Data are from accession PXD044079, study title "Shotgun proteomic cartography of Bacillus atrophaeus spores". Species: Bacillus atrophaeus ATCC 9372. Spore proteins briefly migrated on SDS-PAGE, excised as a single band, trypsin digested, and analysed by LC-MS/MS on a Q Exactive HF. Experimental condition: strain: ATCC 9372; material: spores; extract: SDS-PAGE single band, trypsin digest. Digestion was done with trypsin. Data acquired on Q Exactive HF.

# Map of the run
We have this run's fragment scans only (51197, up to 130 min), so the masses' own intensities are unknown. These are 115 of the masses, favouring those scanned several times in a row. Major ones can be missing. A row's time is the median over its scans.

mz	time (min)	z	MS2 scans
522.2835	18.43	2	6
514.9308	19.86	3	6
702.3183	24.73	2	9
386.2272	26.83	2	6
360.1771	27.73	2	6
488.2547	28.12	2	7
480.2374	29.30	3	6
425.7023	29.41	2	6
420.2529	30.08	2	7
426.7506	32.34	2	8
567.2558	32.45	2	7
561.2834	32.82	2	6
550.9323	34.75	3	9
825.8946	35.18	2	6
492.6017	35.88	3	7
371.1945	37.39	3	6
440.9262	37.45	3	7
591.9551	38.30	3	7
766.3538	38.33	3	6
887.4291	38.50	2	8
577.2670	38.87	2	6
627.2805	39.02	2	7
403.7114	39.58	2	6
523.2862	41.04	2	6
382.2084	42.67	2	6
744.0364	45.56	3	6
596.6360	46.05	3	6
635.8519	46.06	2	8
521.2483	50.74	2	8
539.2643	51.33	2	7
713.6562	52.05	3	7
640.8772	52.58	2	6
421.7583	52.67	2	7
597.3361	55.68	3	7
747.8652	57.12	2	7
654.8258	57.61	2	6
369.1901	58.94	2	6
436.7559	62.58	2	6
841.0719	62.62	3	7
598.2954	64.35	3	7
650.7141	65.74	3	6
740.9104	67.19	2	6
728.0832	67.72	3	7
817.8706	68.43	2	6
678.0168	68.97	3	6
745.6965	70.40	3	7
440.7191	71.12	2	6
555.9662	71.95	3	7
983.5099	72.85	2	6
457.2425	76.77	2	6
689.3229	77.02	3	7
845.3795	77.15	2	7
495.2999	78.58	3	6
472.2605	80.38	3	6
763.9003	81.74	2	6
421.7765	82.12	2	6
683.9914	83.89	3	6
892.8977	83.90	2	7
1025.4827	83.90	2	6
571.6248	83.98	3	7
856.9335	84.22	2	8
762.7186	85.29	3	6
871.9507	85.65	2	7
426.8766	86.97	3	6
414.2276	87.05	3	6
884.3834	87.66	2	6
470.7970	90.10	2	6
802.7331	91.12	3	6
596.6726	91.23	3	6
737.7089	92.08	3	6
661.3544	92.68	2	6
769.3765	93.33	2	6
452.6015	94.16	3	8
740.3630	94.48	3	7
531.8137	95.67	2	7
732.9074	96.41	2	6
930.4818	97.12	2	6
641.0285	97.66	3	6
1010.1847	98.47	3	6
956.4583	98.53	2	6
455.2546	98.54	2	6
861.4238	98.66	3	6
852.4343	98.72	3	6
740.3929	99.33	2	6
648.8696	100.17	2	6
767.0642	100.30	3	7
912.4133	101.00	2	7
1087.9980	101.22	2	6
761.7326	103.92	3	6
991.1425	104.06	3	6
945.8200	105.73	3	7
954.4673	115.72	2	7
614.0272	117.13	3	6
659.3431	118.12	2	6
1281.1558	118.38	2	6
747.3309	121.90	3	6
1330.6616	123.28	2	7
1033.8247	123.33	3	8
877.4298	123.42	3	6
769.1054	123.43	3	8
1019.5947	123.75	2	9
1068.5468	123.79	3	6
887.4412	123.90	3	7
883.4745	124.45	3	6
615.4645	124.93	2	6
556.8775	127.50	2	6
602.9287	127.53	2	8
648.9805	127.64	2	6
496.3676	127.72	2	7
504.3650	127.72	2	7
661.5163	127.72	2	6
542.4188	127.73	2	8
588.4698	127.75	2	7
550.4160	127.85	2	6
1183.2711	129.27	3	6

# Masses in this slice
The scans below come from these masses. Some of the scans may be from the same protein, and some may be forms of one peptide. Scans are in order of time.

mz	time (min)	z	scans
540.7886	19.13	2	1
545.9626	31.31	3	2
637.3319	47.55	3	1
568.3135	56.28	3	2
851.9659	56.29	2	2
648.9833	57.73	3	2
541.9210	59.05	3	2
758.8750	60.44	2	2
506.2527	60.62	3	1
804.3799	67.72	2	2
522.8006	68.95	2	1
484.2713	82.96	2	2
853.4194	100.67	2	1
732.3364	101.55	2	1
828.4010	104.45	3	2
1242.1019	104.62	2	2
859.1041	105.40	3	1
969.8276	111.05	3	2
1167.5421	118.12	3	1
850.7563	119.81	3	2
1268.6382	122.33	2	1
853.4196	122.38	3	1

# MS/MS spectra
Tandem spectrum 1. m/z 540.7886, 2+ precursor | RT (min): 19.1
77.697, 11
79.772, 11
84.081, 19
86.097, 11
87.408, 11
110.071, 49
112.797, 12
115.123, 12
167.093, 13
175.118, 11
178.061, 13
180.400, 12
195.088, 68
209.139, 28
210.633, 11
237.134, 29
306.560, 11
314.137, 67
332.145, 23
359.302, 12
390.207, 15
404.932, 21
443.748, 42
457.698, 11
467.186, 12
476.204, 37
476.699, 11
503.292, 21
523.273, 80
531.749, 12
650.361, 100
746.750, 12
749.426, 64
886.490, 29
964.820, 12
Call: GHHVFIASGR
Probability: 99%
Source protein: Hydrolase (BATR1942_05040, A0ABN3ZAX2)
Fragment annotation: 86.097 [imm L/I]; 110.071 [imm H]; 167.093 [a2]; 175.118 [y1]; 195.088 [b2]; 209.139 [internal HV-CO]; 237.134 [internal HV]; 314.137 [b3-H2O]; 332.145 [b3]; 390.207 [y4]; 443.748 [y8(2+)]; 503.292 [y5]; 650.361 [y6]; 749.426 [y7]; 886.490 [y8]

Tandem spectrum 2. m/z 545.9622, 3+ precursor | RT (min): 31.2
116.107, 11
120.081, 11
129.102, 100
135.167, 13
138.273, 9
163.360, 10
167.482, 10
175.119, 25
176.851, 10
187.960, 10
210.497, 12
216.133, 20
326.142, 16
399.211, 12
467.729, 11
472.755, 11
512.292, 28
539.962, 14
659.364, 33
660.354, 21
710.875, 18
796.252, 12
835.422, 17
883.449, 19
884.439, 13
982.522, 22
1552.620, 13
Call: SKTSHIVSHFLSHR
Probability: 99%
Source protein: DinB family protein (BATR1942_03850, A0ABN3Z924)
Fragment annotation: 120.081 [imm F]; 175.119 [y1]; 216.133 [b2]; 399.211 [y3]; 512.292 [y4]; 539.962 [prec-H2O(3+)]; 659.364 [y5]; 660.354 [y11(2+)]; 710.875 [y12(2+)]; 883.449 [y7]; 982.522 [y8]

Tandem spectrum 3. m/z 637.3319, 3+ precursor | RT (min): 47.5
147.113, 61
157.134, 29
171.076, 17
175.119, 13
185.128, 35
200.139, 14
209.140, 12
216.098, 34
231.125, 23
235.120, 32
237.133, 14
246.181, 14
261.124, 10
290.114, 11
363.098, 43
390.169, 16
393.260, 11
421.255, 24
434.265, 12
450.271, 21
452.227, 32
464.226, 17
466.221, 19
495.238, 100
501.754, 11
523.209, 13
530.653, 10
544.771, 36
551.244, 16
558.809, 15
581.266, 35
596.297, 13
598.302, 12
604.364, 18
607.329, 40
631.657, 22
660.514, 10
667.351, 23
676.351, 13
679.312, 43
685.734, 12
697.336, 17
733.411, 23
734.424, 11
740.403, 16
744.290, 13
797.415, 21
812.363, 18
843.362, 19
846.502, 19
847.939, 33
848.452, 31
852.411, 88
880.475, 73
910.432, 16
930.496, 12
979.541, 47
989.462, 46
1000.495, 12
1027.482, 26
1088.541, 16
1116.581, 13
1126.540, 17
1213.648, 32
Call: TNTDKHPHVFEGISSLK
Probability: 99%
Source protein: Hydrolase (BATR1942_05040, A0ABN3ZAX2)
Fragment annotation: 147.113 [y1]; 216.098 [b2]; 434.265 [y4]; 466.221 [b8(2+)]; 558.809 [y10(2+)]; 604.364 [y6]; 607.329 [y11(2+)]; 631.657 [prec-NH3(3+)]; 667.351 [y12-NH3(2+)]; 679.312 [b6-H2O]; 697.336 [b6]; 733.411 [y7]; 797.415 [y14(2+)]; 847.939 [y15(2+)]; 880.475 [y8]; 979.541 [y9]; 1213.648 [y11]
Probably co-isolated: ALVHGETDGFVK, charge 2, m/z 636.83; its peaks: 185.128 [b2]; 246.181 [y2]; 421.255 [b4]; 450.271 [y4]; 852.411 [y8]; 989.462 [y9]; 1027.482 [b10]; 1088.541 [y10]

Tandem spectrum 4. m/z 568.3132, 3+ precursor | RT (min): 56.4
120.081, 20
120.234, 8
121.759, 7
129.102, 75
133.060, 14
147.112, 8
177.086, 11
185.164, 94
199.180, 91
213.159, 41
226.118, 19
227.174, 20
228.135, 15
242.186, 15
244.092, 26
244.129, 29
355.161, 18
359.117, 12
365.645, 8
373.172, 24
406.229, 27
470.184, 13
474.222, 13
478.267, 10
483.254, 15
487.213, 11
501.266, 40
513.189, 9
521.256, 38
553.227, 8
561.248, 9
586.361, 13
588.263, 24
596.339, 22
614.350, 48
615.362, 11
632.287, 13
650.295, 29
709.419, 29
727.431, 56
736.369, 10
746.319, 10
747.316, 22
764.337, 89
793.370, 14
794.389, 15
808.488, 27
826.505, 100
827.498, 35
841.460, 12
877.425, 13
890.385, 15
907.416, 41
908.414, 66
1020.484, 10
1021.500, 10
Call: LVLKDGTVINEDKTSA
Probability: 99%
Source protein: ATP-dependent Clp protease ATP-binding subunit ClpX (clpX, A0ABM5LZN5)
Fragment annotation: 177.086 [y2]; 185.164 [a2]; 213.159 [b2]; 228.135 [internal IN]; 242.186 [internal LK]; 244.092 [internal NE]; 244.129 [internal KD]; 355.161 [internal EDK-H2O]; 359.117 [internal NED]; 373.172 [internal EDK]; 406.229 [y4]; 474.222 [internal EDKT]; 487.213 [internal NEDK]; 521.256 [y5]; 632.287 [y6-H2O]; 650.295 [y6]; 709.419 [b7-H2O]; 727.431 [b7]; 747.316 [y7-NH3]; 764.337 [y7]; 808.488 [b8-H2O]; 826.505 [b8]; 877.425 [y8]

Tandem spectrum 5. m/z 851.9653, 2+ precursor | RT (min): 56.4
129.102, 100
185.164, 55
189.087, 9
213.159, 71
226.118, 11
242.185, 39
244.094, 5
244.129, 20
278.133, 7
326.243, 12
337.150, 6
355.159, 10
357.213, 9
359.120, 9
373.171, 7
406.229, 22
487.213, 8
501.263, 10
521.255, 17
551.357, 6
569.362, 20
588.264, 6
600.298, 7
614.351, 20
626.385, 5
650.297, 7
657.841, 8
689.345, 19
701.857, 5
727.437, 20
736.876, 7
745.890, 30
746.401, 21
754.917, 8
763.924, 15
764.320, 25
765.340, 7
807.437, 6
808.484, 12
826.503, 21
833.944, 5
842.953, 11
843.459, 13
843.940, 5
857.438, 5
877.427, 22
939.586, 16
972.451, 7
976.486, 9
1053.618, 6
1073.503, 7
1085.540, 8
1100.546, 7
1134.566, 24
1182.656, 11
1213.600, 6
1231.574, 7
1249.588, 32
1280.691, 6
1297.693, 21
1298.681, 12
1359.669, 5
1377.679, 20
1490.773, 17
Same neutral mass as scan 4, at another charge and at about the same time. Shared peaks include that scan's b2, b7, b8, y4, y5, y6 and y8.
Call: LVLKDGTVINEDKTSA
Probability: 99%
Source protein: ATP-dependent Clp protease ATP-binding subunit ClpX (clpX, A0ABM5LZN5)
Fragment annotation: 185.164 [a2]; 189.087 [internal TS]; 213.159 [b2]; 242.185 [internal LK]; 244.094 [internal NE]; 244.129 [internal KD]; 278.133 [y3]; 326.243 [b3]; 355.159 [internal EDK-H2O]; 357.213 [internal LKD]; 359.120 [internal NED]; 373.171 [internal EDK]; 406.229 [y4]; 487.213 [internal NEDK]; 521.255 [y5]; 551.357 [b5-H2O]; 569.362 [b5]; 626.385 [b6]; 650.297 [y6]; 689.345 [y13(2+)]; 727.437 [b7]; 736.876 [y14-H2O(2+)]; 745.890 [y14(2+)]; 754.917 [b14-H2O(2+)]; 763.924 [b14(2+)]; 807.437 [b15(2+)]; 808.484 [b8-H2O]; 826.503 [b8]; 842.953 [prec-H2O(2+)]; 843.459 [prec-NH3(2+)]; 877.427 [y8]; 939.586 [b9]; 976.486 [y9]; 1053.618 [b10]; 1134.566 [y11]; 1182.656 [b11]; 1231.574 [y12-H2O]; 1249.588 [y12]; 1297.693 [b12]; 1359.669 [y13-H2O]; 1377.679 [y13]; 1490.773 [y14]

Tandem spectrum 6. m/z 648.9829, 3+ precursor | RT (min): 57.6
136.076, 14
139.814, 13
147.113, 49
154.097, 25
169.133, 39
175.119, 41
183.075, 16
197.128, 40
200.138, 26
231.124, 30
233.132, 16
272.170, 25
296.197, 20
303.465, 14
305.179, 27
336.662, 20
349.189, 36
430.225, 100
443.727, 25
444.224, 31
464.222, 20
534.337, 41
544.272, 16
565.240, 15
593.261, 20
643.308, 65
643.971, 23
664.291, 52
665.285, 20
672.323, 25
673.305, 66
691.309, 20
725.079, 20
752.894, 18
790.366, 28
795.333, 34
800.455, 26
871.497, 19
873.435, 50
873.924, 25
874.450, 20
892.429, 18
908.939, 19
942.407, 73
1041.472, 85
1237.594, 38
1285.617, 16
Call: QAGEGKHPVVFMAEDAMK
Probability: 99%
Source protein: Hydrolase (BATR1942_05040, A0ABN3ZAX2)
Fragment annotation: 147.113 [y1]; 169.133 [internal PV-CO]; 183.075 [b2-NH3]; 197.128 [internal PV]; 296.197 [internal PVV]; 349.189 [y3]; 443.727 [b9-H2O(2+)]; 444.224 [b9-NH3(2+)]; 464.222 [y4]; 593.261 [y5]; 643.308 [prec-NH3(3+)]; 664.291 [y6]; 691.309 [b7-NH3]; 790.366 [b15-NH3(2+)]; 795.333 [y7]; 908.939 [y17(2+)]; 942.407 [y8]; 1041.472 [y9]; 1237.594 [y11]

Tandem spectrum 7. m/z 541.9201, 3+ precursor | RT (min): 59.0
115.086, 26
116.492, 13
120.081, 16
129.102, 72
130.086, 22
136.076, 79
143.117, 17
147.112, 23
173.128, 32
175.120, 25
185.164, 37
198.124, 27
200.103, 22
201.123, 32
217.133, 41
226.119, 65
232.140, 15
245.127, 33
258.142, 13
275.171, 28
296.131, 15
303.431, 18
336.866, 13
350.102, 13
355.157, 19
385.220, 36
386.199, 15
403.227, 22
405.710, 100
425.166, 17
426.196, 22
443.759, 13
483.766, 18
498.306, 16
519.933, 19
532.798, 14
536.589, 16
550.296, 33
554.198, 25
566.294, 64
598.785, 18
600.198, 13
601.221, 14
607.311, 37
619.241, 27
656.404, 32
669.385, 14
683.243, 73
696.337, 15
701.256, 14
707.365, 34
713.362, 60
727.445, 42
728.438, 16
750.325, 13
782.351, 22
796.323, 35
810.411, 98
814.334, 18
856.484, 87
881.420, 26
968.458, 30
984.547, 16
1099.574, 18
Call: EM(ox)GHTELPFYQQK
Probability: 99%
Source protein: DinB family protein (BATR1942_03850, A0ABN3Z924)
Fragment annotation: 120.081 [imm F]; 129.102 [y1-H2O]; 130.086 [y1-NH3]; 136.076 [imm Y]; 147.112 [y1]; 258.142 [y2-NH3]; 275.171 [y2]; 385.220 [y3-H2O]; 386.199 [y3-NH3]; 403.227 [y3]; 405.710 [y6(2+)]; 554.198 [b5-H2O]; 566.294 [y4]; 683.243 [b6-H2O]; 696.337 [y5-NH3]; 701.256 [b6]; 713.362 [y5]; 796.323 [b7-H2O]; 810.411 [y6]; 814.334 [b7]

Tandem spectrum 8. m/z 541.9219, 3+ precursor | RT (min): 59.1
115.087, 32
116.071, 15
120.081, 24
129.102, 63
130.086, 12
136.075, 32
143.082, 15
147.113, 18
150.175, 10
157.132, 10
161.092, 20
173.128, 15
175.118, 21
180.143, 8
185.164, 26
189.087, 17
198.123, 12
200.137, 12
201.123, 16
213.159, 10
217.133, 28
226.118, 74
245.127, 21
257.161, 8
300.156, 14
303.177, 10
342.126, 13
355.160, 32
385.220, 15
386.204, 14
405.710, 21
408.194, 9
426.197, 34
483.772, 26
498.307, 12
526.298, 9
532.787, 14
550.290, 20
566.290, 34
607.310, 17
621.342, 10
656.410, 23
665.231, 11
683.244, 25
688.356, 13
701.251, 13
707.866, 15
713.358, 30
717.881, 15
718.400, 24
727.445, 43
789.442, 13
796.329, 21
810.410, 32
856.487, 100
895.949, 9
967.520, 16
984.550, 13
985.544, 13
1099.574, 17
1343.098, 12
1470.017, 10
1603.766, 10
The same precursor as scan 7 and at about the same time. Shared peaks include that scan's b6, y1, y4, y5, y6 and y6(2+).
Call: EM(ox)GHTELPFYQQK
Probability: 90%
Source protein: DinB family protein (BATR1942_03850, A0ABN3Z924)
Fragment annotation: 120.081 [imm F]; 129.102 [y1-H2O]; 130.086 [y1-NH3]; 136.075 [imm Y]; 147.113 [y1]; 257.161 [y2-H2O]; 342.126 [b6-H2O(2+)]; 385.220 [y3-H2O]; 386.204 [y3-NH3]; 405.710 [y6(2+)]; 566.290 [y4]; 683.244 [b6-H2O]; 701.251 [b6]; 713.358 [y5]; 796.329 [b7-H2O]; 810.410 [y6]

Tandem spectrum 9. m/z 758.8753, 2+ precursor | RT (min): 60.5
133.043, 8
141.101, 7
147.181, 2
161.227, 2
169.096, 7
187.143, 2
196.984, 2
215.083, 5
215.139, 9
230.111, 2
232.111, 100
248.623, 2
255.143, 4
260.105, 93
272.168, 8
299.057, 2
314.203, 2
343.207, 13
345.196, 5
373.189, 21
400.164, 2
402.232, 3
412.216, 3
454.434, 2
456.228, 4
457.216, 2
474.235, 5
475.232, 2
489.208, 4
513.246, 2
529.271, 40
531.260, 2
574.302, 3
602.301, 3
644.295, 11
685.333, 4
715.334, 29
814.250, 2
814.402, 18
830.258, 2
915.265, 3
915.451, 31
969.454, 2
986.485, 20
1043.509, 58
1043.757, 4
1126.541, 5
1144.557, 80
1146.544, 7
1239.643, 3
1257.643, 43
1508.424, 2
Call: C(cam)VITGATVADGEAPR
Probability: 99%
Source protein: ATP-dependent Clp protease ATP-binding subunit ClpX (clpX, A0ABM5LZN5)
Fragment annotation: 133.043 [a1]; 141.101 [internal AP-CO]; 169.096 [internal AP]; 187.143 [internal IT-CO]; 215.139 [internal IT]; 230.111 [internal TGA]; 232.111 [a2]; 255.143 [y2-NH3]; 260.105 [b2]; 272.168 [y2]; 343.207 [y3]; 345.196 [a3]; 373.189 [b3]; 456.228 [b4-H2O]; 474.235 [b4]; 513.246 [b5-H2O]; 529.271 [y5]; 531.260 [b5]; 574.302 [a6]; 602.301 [b6]; 644.295 [y6]; 685.333 [b7-H2O]; 715.334 [y7]; 814.402 [y8]; 915.451 [y9]; 969.454 [y10-NH3]; 986.485 [y10]; 1043.509 [y11]; 1126.541 [y12-H2O]; 1144.557 [y12]; 1257.643 [y13]

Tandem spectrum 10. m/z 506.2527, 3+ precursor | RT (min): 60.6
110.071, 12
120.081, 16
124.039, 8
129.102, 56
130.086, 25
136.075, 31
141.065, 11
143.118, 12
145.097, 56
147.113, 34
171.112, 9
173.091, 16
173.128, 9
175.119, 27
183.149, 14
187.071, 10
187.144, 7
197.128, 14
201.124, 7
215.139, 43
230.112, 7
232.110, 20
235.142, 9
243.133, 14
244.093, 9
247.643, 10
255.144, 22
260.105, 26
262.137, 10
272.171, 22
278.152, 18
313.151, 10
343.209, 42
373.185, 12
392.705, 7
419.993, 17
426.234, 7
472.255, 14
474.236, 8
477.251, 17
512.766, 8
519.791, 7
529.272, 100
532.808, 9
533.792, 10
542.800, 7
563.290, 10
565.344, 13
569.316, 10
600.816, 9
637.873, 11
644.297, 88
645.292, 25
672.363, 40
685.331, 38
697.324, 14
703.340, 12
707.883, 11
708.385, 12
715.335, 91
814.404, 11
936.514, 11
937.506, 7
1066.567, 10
The same neutral mass as scan 9, at another charge and at about the same time. The peaks in common include scan 9's b3, b4, y2, y3, y5, y6, y7 and y8.
Call: C(cam)VITGATVADGEAPR
Probability: 99%
Source protein: ATP-dependent Clp protease ATP-binding subunit ClpX (clpX, A0ABM5LZN5)
Fragment annotation: 143.118 [internal VA-CO]; 145.097 [internal AT-CO]; 171.112 [internal VA]; 173.091 [internal AT]; 173.128 [internal TV-CO]; 175.119 [y1]; 187.071 [internal AD]; 187.144 [internal IT-CO]; 197.128 [internal IT-H2O]; 201.124 [internal TV]; 215.139 [internal IT]; 230.112 [internal TGA]; 232.110 [a2]; 244.093 [internal ADG]; 255.144 [y2-NH3]; 260.105 [b2]; 272.171 [y2]; 343.209 [y3]; 373.185 [b3]; 472.255 [y4]; 474.236 [b4]; 529.272 [y5]; 644.297 [y6]; 685.331 [b7-H2O]; 697.324 [y7-H2O]; 703.340 [b7]; 715.335 [y7]; 814.404 [y8]

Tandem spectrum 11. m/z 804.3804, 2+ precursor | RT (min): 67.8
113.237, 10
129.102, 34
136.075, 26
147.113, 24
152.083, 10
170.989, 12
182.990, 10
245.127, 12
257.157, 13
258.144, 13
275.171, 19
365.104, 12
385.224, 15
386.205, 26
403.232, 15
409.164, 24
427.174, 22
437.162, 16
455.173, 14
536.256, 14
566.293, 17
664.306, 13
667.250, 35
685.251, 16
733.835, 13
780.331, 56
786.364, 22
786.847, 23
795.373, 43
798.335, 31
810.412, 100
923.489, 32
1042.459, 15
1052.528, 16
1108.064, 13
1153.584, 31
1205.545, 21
Relative to scan 7, the neutral mass is about 15.99 Da lighter. Recurring here: that scan's y1, y2, y3, y4 and y6. Moved by the same mass: scan 7's b6 to 685.251, b7 to 798.335.
Call: EMGHTELPFYQQK
Probability: 99%
Source protein: DinB family protein (BATR1942_03850, A0ABN3Z924)
Fragment annotation: 129.102 [y1-H2O]; 136.075 [imm Y]; 147.113 [y1]; 245.127 [internal PF]; 258.144 [y2-NH3]; 275.171 [y2]; 386.205 [y3-NH3]; 403.232 [y3]; 427.174 [a4]; 437.162 [b4-H2O]; 455.173 [b4]; 566.293 [y4]; 664.306 [internal PFYQQ]; 667.250 [b6-H2O]; 685.251 [b6]; 780.331 [b7-H2O]; 795.373 [prec-H2O(2+)]; 798.335 [b7]; 810.412 [y6]; 923.489 [y7]; 1042.459 [b9]; 1052.528 [y8]; 1153.584 [y9]; 1205.545 [b10]

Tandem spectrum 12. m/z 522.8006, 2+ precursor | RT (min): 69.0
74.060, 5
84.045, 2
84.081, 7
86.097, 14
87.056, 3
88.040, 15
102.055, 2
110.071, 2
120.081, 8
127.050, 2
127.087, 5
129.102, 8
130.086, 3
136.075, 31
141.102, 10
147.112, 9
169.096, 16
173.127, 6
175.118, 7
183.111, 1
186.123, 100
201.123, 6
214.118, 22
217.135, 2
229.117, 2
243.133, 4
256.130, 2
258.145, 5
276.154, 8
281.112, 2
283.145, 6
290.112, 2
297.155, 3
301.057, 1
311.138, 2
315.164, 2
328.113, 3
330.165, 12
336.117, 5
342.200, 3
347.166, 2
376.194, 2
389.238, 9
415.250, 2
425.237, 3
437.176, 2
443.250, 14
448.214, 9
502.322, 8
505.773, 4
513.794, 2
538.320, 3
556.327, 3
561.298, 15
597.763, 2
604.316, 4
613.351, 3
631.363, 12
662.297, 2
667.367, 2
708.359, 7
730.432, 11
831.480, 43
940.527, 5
Call: NVTVELIEK
Probability: 99%
Source protein: DinB family protein (BATR1942_03850, A0ABN3Z924)
Fragment annotation: 74.060 [imm T]; 84.045 [imm E-H2O]; 84.081 [imm K-NH3]; 86.097 [imm L/I]; 87.056 [a1]; 102.055 [imm E]; 129.102 [y1-H2O]; 130.086 [y1-NH3]; 147.112 [y1]; 173.127 [internal VT-CO]; 183.111 [internal VT-H2O]; 186.123 [a2]; 201.123 [internal VT]; 214.118 [b2]; 229.117 [internal VE]; 243.133 [internal EL]; 258.145 [y2-H2O]; 276.154 [y2]; 297.155 [b3-H2O]; 315.164 [b3]; 330.165 [internal TVE]; 342.200 [internal VEL]; 389.238 [y3]; 443.250 [internal TVEL]; 502.322 [y4]; 513.794 [prec-H2O(2+)]; 613.351 [y5-H2O]; 631.363 [y5]; 730.432 [y6]; 831.480 [y7]
Probably co-isolated: GDYFLTGDR, charge 2, m/z 522.24; its peaks: 175.118 [y1]; 336.117 [b3]; 347.166 [y3]; 448.214 [y4]; 561.298 [y5]

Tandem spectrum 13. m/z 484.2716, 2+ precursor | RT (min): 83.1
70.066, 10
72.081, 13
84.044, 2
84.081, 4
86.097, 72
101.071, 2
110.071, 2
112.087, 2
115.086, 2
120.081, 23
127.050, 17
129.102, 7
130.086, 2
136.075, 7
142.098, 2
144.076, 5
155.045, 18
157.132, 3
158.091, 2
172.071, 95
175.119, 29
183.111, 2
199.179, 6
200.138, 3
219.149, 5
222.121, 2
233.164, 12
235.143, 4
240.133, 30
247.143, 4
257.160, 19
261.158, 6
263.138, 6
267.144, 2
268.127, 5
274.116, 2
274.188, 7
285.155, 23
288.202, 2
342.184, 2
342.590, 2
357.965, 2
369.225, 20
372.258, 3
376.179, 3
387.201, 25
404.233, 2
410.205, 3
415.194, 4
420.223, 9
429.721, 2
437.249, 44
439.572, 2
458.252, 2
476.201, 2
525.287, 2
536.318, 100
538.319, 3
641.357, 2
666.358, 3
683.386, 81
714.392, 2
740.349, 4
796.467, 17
Call: GNLFVYVR
Probability: 99%
Source protein: DinB family protein (BATR1942_03850, A0ABN3Z924)
Fragment annotation: 72.081 [imm V]; 86.097 [imm L/I]; 112.087 [imm R-NH3]; 120.081 [imm F]; 136.075 [imm Y]; 144.076 [a2]; 155.045 [b2-NH3]; 158.091 [y1-NH3]; 172.071 [b2]; 175.119 [y1]; 219.149 [internal FV-CO]; 233.164 [internal LF-CO]; 235.143 [internal VY-CO]; 247.143 [internal FV]; 257.160 [a3]; 261.158 [internal LF]; 263.138 [internal VY]; 267.144 [b3-H2O]; 268.127 [b3-NH3]; 274.188 [y2]; 285.155 [b3]; 410.205 [internal FVY]; 415.194 [b4-NH3]; 420.223 [y3-NH3]; 437.249 [y3]; 536.318 [y4]; 666.358 [y5-NH3]; 683.386 [y5]; 796.467 [y6]

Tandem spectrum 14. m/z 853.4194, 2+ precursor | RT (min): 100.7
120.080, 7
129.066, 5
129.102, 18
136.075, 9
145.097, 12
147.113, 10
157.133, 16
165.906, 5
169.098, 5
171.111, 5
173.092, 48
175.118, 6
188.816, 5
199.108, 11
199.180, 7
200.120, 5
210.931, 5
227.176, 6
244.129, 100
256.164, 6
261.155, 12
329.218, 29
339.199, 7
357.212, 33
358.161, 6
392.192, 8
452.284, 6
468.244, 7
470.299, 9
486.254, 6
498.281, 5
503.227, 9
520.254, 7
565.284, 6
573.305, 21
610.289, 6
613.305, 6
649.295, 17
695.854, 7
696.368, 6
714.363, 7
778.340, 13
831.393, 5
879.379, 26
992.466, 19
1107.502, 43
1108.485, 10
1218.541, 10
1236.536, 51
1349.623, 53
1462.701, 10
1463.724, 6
Call: TAAILEDLTEEQMNK
Probability: 99%
Source protein: DinB family protein (BATR1942_03850, A0ABN3Z924)
Fragment annotation: 129.102 [y1-H2O]; 145.097 [a2]; 147.113 [y1]; 173.092 [b2]; 199.180 [internal IL-CO]; 227.176 [internal IL]; 244.129 [b3]; 256.164 [internal AAI]; 261.155 [y2]; 329.218 [a4]; 339.199 [b4-H2O]; 357.212 [b4]; 358.161 [internal LED]; 392.192 [y3]; 452.284 [b5-H2O]; 470.299 [b5]; 503.227 [y4-NH3]; 520.254 [y4]; 649.295 [y5]; 714.363 [b7]; 778.340 [y6]; 879.379 [y7]; 992.466 [y8]; 1107.502 [y9]; 1218.541 [y10-H2O]; 1236.536 [y10]; 1349.623 [y11]; 1462.701 [y12]

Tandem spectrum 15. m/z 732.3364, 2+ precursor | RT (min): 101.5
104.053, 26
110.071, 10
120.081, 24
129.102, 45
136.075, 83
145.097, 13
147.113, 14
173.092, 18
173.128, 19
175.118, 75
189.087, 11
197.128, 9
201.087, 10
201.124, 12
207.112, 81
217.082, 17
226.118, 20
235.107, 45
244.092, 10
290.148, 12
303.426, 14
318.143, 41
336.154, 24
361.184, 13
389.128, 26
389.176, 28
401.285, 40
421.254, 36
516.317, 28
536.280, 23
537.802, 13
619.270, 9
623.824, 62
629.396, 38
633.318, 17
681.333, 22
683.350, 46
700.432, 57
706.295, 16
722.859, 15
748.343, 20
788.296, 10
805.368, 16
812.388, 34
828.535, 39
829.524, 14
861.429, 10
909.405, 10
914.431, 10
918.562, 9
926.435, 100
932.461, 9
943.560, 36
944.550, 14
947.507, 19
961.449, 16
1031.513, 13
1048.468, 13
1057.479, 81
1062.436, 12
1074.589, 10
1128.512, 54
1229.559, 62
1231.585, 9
Call: AYTAMNEFDFVR
Probability: 99%
Source protein: Hydrolase (BATR1942_05040, A0ABN3ZAX2)
Fragment annotation: 104.053 [imm M]; 120.081 [imm F]; 136.075 [imm Y]; 145.097 [internal TA-CO]; 173.092 [internal TA]; 175.118 [y1]; 207.112 [a2]; 235.107 [b2]; 244.092 [internal NE]; 318.143 [b3-H2O]; 336.154 [b3]; 421.254 [y3]; 536.280 [y4]; 683.350 [y5]; 812.388 [y6]; 909.405 [y7-NH3]; 926.435 [y7]; 1057.479 [y8]; 1128.512 [y9]; 1229.559 [y10]

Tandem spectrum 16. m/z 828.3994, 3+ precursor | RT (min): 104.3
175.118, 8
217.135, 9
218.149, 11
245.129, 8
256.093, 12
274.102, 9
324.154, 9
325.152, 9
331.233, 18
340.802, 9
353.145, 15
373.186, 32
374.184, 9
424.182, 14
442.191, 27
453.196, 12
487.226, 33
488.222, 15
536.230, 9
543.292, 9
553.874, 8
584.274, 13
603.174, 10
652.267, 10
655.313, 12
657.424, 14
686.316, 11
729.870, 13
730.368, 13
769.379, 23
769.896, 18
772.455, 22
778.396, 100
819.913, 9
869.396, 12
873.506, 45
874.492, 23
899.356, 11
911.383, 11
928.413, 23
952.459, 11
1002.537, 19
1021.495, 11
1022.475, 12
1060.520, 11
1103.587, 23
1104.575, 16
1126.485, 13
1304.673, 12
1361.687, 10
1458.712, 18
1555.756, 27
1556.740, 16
Call: EGSPAPFQNPPEETETDLNVLAK
Probability: 99%
Source protein: DinB family protein (BATR1942_03850, A0ABN3Z924)
Fragment annotation: 217.135 [internal PF-CO]; 218.149 [y2]; 245.129 [internal PF]; 256.093 [b3-H2O]; 274.102 [b3]; 324.154 [internal PPE]; 331.233 [y3]; 353.145 [b4-H2O]; 373.186 [internal PFQ]; 424.182 [b5-H2O]; 442.191 [b5]; 453.196 [internal PPEE]; 487.226 [internal PFQN]; 543.292 [y10-H2O(2+)]; 657.424 [y6]; 686.316 [b7]; 729.870 [y13(2+)]; 730.368 [y13(2+) isotope]; 769.379 [y14-H2O(2+)]; 769.896 [y14-NH3(2+)]; 772.455 [y7]; 778.396 [y14(2+)]; 873.506 [y8]; 911.383 [b9-NH3]; 928.413 [b9]; 1002.537 [y9]; 1021.495 [y18(2+)]; 1103.587 [y10]; 1361.687 [y12]; 1458.712 [y13]; 1555.756 [y14]

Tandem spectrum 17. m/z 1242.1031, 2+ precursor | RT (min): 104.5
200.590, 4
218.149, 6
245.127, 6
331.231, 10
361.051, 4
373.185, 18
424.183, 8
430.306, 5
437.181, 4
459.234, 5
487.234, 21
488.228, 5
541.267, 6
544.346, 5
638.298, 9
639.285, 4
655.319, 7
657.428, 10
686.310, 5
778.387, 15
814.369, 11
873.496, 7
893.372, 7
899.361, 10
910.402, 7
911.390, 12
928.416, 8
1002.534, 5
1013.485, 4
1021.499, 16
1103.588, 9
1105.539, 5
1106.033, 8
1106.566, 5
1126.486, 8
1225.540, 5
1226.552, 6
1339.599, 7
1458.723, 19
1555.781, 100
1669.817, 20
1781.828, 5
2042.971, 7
Same neutral mass as scan 16, in a different charge state and at about the same time. Recurring here: that scan's y6, y8, y9, y10, y13, y14, y14(2+) and y18(2+).
Call: EGSPAPFQNPPEETETDLNVLAK
Probability: 99%
Source protein: DinB family protein (BATR1942_03850, A0ABN3Z924)
Fragment annotation: 218.149 [y2]; 245.127 [internal PF]; 331.231 [y3]; 373.185 [internal PFQ]; 424.183 [b5-H2O]; 430.306 [y4]; 544.346 [y5]; 655.319 [internal PAPFQN]; 657.428 [y6]; 686.310 [b7]; 778.387 [y14(2+)]; 814.369 [b8]; 873.496 [y8]; 910.402 [b9-H2O]; 911.390 [b9-NH3]; 928.416 [b9]; 1002.534 [y9]; 1021.499 [y18(2+)]; 1103.588 [y10]; 1105.539 [y20(2+)]; 1106.033 [y20(2+) isotope]; 1458.723 [y13]; 1555.781 [y14]; 1669.817 [y15]

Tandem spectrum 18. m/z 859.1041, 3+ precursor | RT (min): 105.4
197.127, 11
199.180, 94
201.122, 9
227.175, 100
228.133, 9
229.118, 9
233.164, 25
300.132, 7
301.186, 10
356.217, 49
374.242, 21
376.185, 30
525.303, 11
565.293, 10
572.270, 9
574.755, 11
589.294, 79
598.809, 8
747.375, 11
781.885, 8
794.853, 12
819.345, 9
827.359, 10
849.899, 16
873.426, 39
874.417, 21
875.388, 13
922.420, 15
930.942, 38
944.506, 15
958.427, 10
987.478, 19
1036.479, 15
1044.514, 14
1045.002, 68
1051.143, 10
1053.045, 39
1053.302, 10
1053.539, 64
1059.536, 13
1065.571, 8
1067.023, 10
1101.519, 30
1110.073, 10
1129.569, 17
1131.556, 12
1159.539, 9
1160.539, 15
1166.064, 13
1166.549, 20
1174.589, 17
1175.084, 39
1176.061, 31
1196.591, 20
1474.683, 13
Call: LIFLDIDGTIYDHDKNIPESTR
Probability: 99%
Source protein: Hydrolase (BATR1942_05040, A0ABN3ZAX2)
Fragment annotation: 199.180 [a2]; 201.122 [internal LD-CO]; 227.175 [b2]; 228.133 [internal NI]; 229.118 [internal LD]; 374.242 [b3]; 376.185 [internal FLD]; 572.270 [y5-NH3]; 589.294 [y5]; 598.809 [y10(2+)]; 873.426 [y15(2+)]; 922.420 [y16-NH3(2+)]; 930.942 [y16(2+)]; 944.506 [y8]; 987.478 [y17(2+)]; 1036.479 [y18-NH3(2+)]; 1045.002 [y18(2+)]; 1059.536 [y9]; 1101.519 [y19(2+)]; 1166.064 [y20-H2O(2+)]; 1166.549 [y20-NH3(2+)]; 1175.084 [y20(2+)]; 1196.591 [y10]; 1474.683 [y12]

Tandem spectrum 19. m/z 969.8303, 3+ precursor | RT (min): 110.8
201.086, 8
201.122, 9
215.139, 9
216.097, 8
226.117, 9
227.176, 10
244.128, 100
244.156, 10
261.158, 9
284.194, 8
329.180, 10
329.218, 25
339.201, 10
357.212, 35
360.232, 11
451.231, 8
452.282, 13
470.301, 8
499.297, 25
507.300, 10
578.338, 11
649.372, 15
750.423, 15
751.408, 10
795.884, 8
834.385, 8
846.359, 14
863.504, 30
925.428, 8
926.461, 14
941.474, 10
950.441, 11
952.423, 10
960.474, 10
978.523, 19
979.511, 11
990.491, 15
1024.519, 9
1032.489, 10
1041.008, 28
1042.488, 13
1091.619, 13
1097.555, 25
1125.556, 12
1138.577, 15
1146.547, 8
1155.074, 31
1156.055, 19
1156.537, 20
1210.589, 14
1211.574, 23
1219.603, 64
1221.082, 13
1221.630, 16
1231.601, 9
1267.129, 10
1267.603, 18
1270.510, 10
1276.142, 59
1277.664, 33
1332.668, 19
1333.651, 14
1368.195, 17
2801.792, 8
Relative to scan 14, this peptide measures about 1201.64 Da heavier. The peaks in common include that scan's b3, b4 and b5.
Call: TAAILEDLTEEQMNKEIDLTAAFGRK
Probability: 99%
Source protein: DinB family protein (BATR1942_03850, A0ABN3Z924)
Fragment annotation: 215.139 [internal LT]; 226.117 [b3-H2O]; 227.176 [internal IL]; 244.128 [b3]; 329.218 [a4]; 339.201 [b4-H2O]; 357.212 [b4]; 360.232 [y3]; 452.282 [b5-H2O]; 470.301 [b5]; 507.300 [y4]; 578.338 [y5]; 649.372 [y6]; 750.423 [y7]; 863.504 [y8]; 978.523 [y9]; 990.491 [y17(2+)]; 1032.489 [y18-NH3(2+)]; 1041.008 [y18(2+)]; 1091.619 [y10]; 1097.555 [y19(2+)]; 1146.547 [y20-NH3(2+)]; 1155.074 [y20(2+)]; 1210.589 [y21-H2O(2+)]; 1219.603 [y21(2+)]; 1267.129 [y22-H2O(2+)]; 1267.603 [y22-NH3(2+)]; 1276.142 [y22(2+)]; 1332.668 [y23(2+)]; 1368.195 [y24(2+)]

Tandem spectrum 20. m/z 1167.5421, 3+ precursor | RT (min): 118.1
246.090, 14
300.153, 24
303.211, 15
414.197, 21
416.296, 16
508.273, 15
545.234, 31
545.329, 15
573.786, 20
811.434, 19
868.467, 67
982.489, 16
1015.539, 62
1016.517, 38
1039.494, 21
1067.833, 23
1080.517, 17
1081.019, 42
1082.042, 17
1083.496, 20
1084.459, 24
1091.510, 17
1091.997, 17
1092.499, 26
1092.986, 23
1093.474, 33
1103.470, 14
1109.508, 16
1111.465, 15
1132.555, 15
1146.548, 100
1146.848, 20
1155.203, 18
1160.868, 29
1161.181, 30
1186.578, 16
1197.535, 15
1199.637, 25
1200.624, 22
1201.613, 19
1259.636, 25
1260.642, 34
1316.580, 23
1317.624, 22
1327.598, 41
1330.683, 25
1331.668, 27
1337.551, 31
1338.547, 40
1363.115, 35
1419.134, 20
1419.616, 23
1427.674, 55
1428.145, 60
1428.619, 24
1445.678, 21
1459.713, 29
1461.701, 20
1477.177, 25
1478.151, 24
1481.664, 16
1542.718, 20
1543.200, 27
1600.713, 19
Call: unidentified

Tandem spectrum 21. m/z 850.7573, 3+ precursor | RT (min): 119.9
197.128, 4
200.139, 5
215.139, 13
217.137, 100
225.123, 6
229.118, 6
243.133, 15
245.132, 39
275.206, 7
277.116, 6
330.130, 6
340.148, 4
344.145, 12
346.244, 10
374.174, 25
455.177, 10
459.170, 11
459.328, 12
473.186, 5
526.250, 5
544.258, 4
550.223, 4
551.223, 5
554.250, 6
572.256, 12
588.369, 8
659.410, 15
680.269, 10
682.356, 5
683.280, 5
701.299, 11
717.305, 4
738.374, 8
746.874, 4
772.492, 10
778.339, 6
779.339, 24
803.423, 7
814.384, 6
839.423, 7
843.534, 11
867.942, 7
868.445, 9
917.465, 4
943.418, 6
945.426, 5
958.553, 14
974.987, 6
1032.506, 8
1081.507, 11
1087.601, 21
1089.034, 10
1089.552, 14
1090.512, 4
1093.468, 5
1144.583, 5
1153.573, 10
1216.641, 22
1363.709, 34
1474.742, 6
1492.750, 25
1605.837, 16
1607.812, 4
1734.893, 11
Call: MLELDDVELEFEEDALAEIAKK
Probability: 99%
Source protein: ATP-dependent Clp protease ATP-binding subunit ClpX (clpX, A0ABM5LZN5)
Fragment annotation: 200.139 [internal AK]; 215.139 [internal LE-CO]; 217.137 [a2]; 225.123 [internal LE-H2O]; 229.118 [internal LD]; 243.133 [internal LE]; 245.132 [b2]; 275.206 [y2]; 277.116 [internal EF]; 330.130 [internal DDV]; 344.145 [internal LDD]; 346.244 [y3]; 374.174 [b3]; 459.170 [internal DDVE]; 459.328 [y4]; 473.186 [internal ELDD]; 588.369 [y5]; 659.410 [y6]; 682.356 [y12(2+)]; 717.305 [b6]; 738.374 [y13-NH3(2+)]; 746.874 [y13(2+)]; 772.492 [y7]; 803.423 [y14(2+)]; 843.534 [y8]; 867.942 [y15(2+)]; 868.445 [y15(2+) isotope]; 917.465 [y16(2+)]; 945.426 [b8]; 958.553 [y9]; 974.987 [y17(2+)]; 1032.506 [y18(2+)]; 1087.601 [y10]; 1089.034 [y19(2+)]; 1153.573 [y20(2+)]; 1216.641 [y11]; 1363.709 [y12]; 1474.742 [y13-H2O]; 1492.750 [y13]; 1605.837 [y14]; 1734.893 [y15]

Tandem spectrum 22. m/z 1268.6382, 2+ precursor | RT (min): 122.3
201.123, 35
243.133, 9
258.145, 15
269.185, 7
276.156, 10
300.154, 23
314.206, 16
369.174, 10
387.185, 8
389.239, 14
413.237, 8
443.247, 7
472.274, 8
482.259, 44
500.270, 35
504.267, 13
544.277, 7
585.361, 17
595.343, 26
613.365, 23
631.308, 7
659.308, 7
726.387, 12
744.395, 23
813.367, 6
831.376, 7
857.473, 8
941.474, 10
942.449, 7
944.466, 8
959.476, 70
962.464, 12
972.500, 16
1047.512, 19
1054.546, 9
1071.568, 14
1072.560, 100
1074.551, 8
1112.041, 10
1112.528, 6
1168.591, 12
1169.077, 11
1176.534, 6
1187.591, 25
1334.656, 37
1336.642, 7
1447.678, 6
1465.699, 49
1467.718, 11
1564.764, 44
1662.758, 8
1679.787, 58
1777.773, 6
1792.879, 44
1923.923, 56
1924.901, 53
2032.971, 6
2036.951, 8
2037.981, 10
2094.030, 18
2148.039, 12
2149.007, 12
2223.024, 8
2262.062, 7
Call: SIIEGIMLDVMFDLPSRDDIEK
Probability: 99%
Source protein: ATP-dependent Clp protease ATP-binding subunit ClpX (clpX, A0ABM5LZN5)
Fragment annotation: 201.123 [b2]; 243.133 [internal IE]; 258.145 [y2-H2O]; 276.156 [y2]; 300.154 [internal IEG]; 314.206 [b3]; 389.239 [y3]; 413.237 [internal IIEG]; 443.247 [b4]; 472.274 [a5]; 482.259 [b5-H2O]; 500.270 [b5]; 504.267 [y4]; 585.361 [a6]; 595.343 [b6-H2O]; 613.365 [b6]; 659.308 [y11-NH3(2+)]; 726.387 [b7-H2O]; 744.395 [b7]; 857.473 [b8]; 941.474 [y8-H2O]; 942.449 [y8-NH3]; 959.476 [y8]; 962.464 [y16(2+)]; 972.500 [b9]; 1047.512 [y18(2+)]; 1054.546 [y9-H2O]; 1071.568 [b10]; 1072.560 [y9]; 1112.041 [y19(2+)]; 1168.591 [y20(2+)]; 1187.591 [y10]; 1334.656 [y11]; 1447.678 [y12-H2O]; 1465.699 [y12]; 1564.764 [y13]; 1662.758 [y14-NH3]; 1679.787 [y14]; 1792.879 [y15]; 1923.923 [y16]; 2094.030 [y18]; 2148.039 [b19]

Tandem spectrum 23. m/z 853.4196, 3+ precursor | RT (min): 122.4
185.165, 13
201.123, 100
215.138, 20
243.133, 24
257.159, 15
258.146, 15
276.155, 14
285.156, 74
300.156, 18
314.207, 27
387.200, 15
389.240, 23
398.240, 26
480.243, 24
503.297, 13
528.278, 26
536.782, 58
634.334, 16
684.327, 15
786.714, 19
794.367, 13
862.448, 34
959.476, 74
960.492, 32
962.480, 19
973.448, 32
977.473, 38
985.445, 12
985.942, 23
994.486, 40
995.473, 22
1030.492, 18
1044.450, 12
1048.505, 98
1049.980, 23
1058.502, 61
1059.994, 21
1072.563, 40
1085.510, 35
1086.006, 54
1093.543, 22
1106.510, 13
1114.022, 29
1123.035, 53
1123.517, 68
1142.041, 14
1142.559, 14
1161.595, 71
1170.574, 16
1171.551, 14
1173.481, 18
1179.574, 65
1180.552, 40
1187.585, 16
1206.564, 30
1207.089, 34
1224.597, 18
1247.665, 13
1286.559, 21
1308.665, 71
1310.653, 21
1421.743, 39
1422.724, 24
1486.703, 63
Compared with scan 22, the neutral mass is about 21.98 Da heavier. Recurring here: scan 22's b2, b3, y2, y3, y8, y9 and y10. Moved by the same mass, divided by the ion's charge: scan 22's b9 to 994.486, b10 to 1093.543, y16(2+) to 973.448, y18(2+) to 1058.502, y19(2+) to 1123.035.
Call: SIIEGIMLDVMFDLPSRDDIEK and a sodium ion in place of a proton (+21.982 Da), position not fixed by the fragments
Probability: 90%
Source protein: ATP-dependent Clp protease ATP-binding subunit ClpX (clpX, A0ABM5LZN5)
Fragment annotation: 201.123 [b2]; 215.138 [internal IE-CO]; 243.133 [internal IE]; 258.146 [y2-H2O]; 276.155 [y2]; 300.156 [internal IEG]; 314.207 [b3]; 389.240 [y3]; 480.243 [y8(2+)]; 528.278 [y9-NH3(2+)]; 536.782 [y9(2+)]; 684.327 [internal PSRDDI]; 786.714 [y20(3+)]; 959.476 [y8]; 973.448 [y16(2+)]; 994.486 [b9]; 1049.980 [y18-NH3(2+)]; 1058.502 [y18(2+)]; 1072.563 [y9]; 1085.510 [b19(2+)]; 1086.006 [b19(2+) isotope]; 1093.543 [b10]; 1114.022 [y19-H2O(2+)]; 1123.035 [y19(2+)]; 1142.041 [b20(2+)]; 1170.574 [y10-NH3]; 1179.574 [y20(2+)]; 1187.585 [y10]; 1206.564 [b21(2+)]; 1224.597 [b11]; 1486.703 [b13]

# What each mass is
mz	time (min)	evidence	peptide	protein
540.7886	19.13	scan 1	GHHVFIASGR	Hydrolase (A0ABN3ZAX2)
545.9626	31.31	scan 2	SKTSHIVSHFLSHR	DinB family protein (A0ABN3Z924)
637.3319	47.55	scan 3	TNTDKHPHVFEGISSLK	Hydrolase (A0ABN3ZAX2)
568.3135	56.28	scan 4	LVLKDGTVINEDKTSA	clpX
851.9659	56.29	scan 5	LVLKDGTVINEDKTSA	clpX
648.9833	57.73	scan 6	QAGEGKHPVVFMAEDAMK	Hydrolase (A0ABN3ZAX2)
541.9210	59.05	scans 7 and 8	EM(ox)GHTELPFYQQK	DinB family protein (A0ABN3Z924)
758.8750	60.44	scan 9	C(cam)VITGATVADGEAPR	clpX
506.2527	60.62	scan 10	C(cam)VITGATVADGEAPR	clpX
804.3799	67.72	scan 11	EMGHTELPFYQQK	DinB family protein (A0ABN3Z924)
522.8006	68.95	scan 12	NVTVELIEK	DinB family protein (A0ABN3Z924)
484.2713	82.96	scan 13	GNLFVYVR	DinB family protein (A0ABN3Z924)
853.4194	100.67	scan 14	TAAILEDLTEEQMNK	DinB family protein (A0ABN3Z924)
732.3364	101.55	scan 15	AYTAMNEFDFVR	Hydrolase (A0ABN3ZAX2)
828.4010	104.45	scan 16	EGSPAPFQNPPEETETDLNVLAK	DinB family protein (A0ABN3Z924)
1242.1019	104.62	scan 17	EGSPAPFQNPPEETETDLNVLAK	DinB family protein (A0ABN3Z924)
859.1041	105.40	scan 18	LIFLDIDGTIYDHDKNIPESTR	Hydrolase (A0ABN3ZAX2)
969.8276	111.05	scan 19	TAAILEDLTEEQMNKEIDLTAAFGRK	DinB family protein (A0ABN3Z924)
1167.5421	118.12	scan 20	unlabelled	-
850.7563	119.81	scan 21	MLELDDVELEFEEDALAEIAKK	clpX
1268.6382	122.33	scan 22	SIIEGIMLDVMFDLPSRDDIEK	clpX
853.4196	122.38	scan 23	SIIEGIMLDVMFDLPSRDDIEK + a sodium ion in place of a proton (+21.982 Da) (site open)	clpX

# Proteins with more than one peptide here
- Scans 1, 3, 6, 15 and 18: 5 peptides of Hydrolase (BATR1942_05040, A0ABN3ZAX2). These scans cover residues 5-26, 36-45, 93-127 and 157-168 of its 257 residues.
- Scans 2, 7, 8, 11, 12, 13, 14, 16, 17 and 19: 7 peptides of DinB family protein (BATR1942_03850, A0ABN3Z924). These scans cover residues 2-24, 61-83, 89-114 and 133-153 of its 153 residues.
- Scans 4, 5, 9, 10, 21, 22 and 23: 4 peptides of ATP-dependent Clp protease ATP-binding subunit ClpX (clpX, A0ABM5LZN5). These scans cover residues 334-355 and 368-420 of its 420 residues.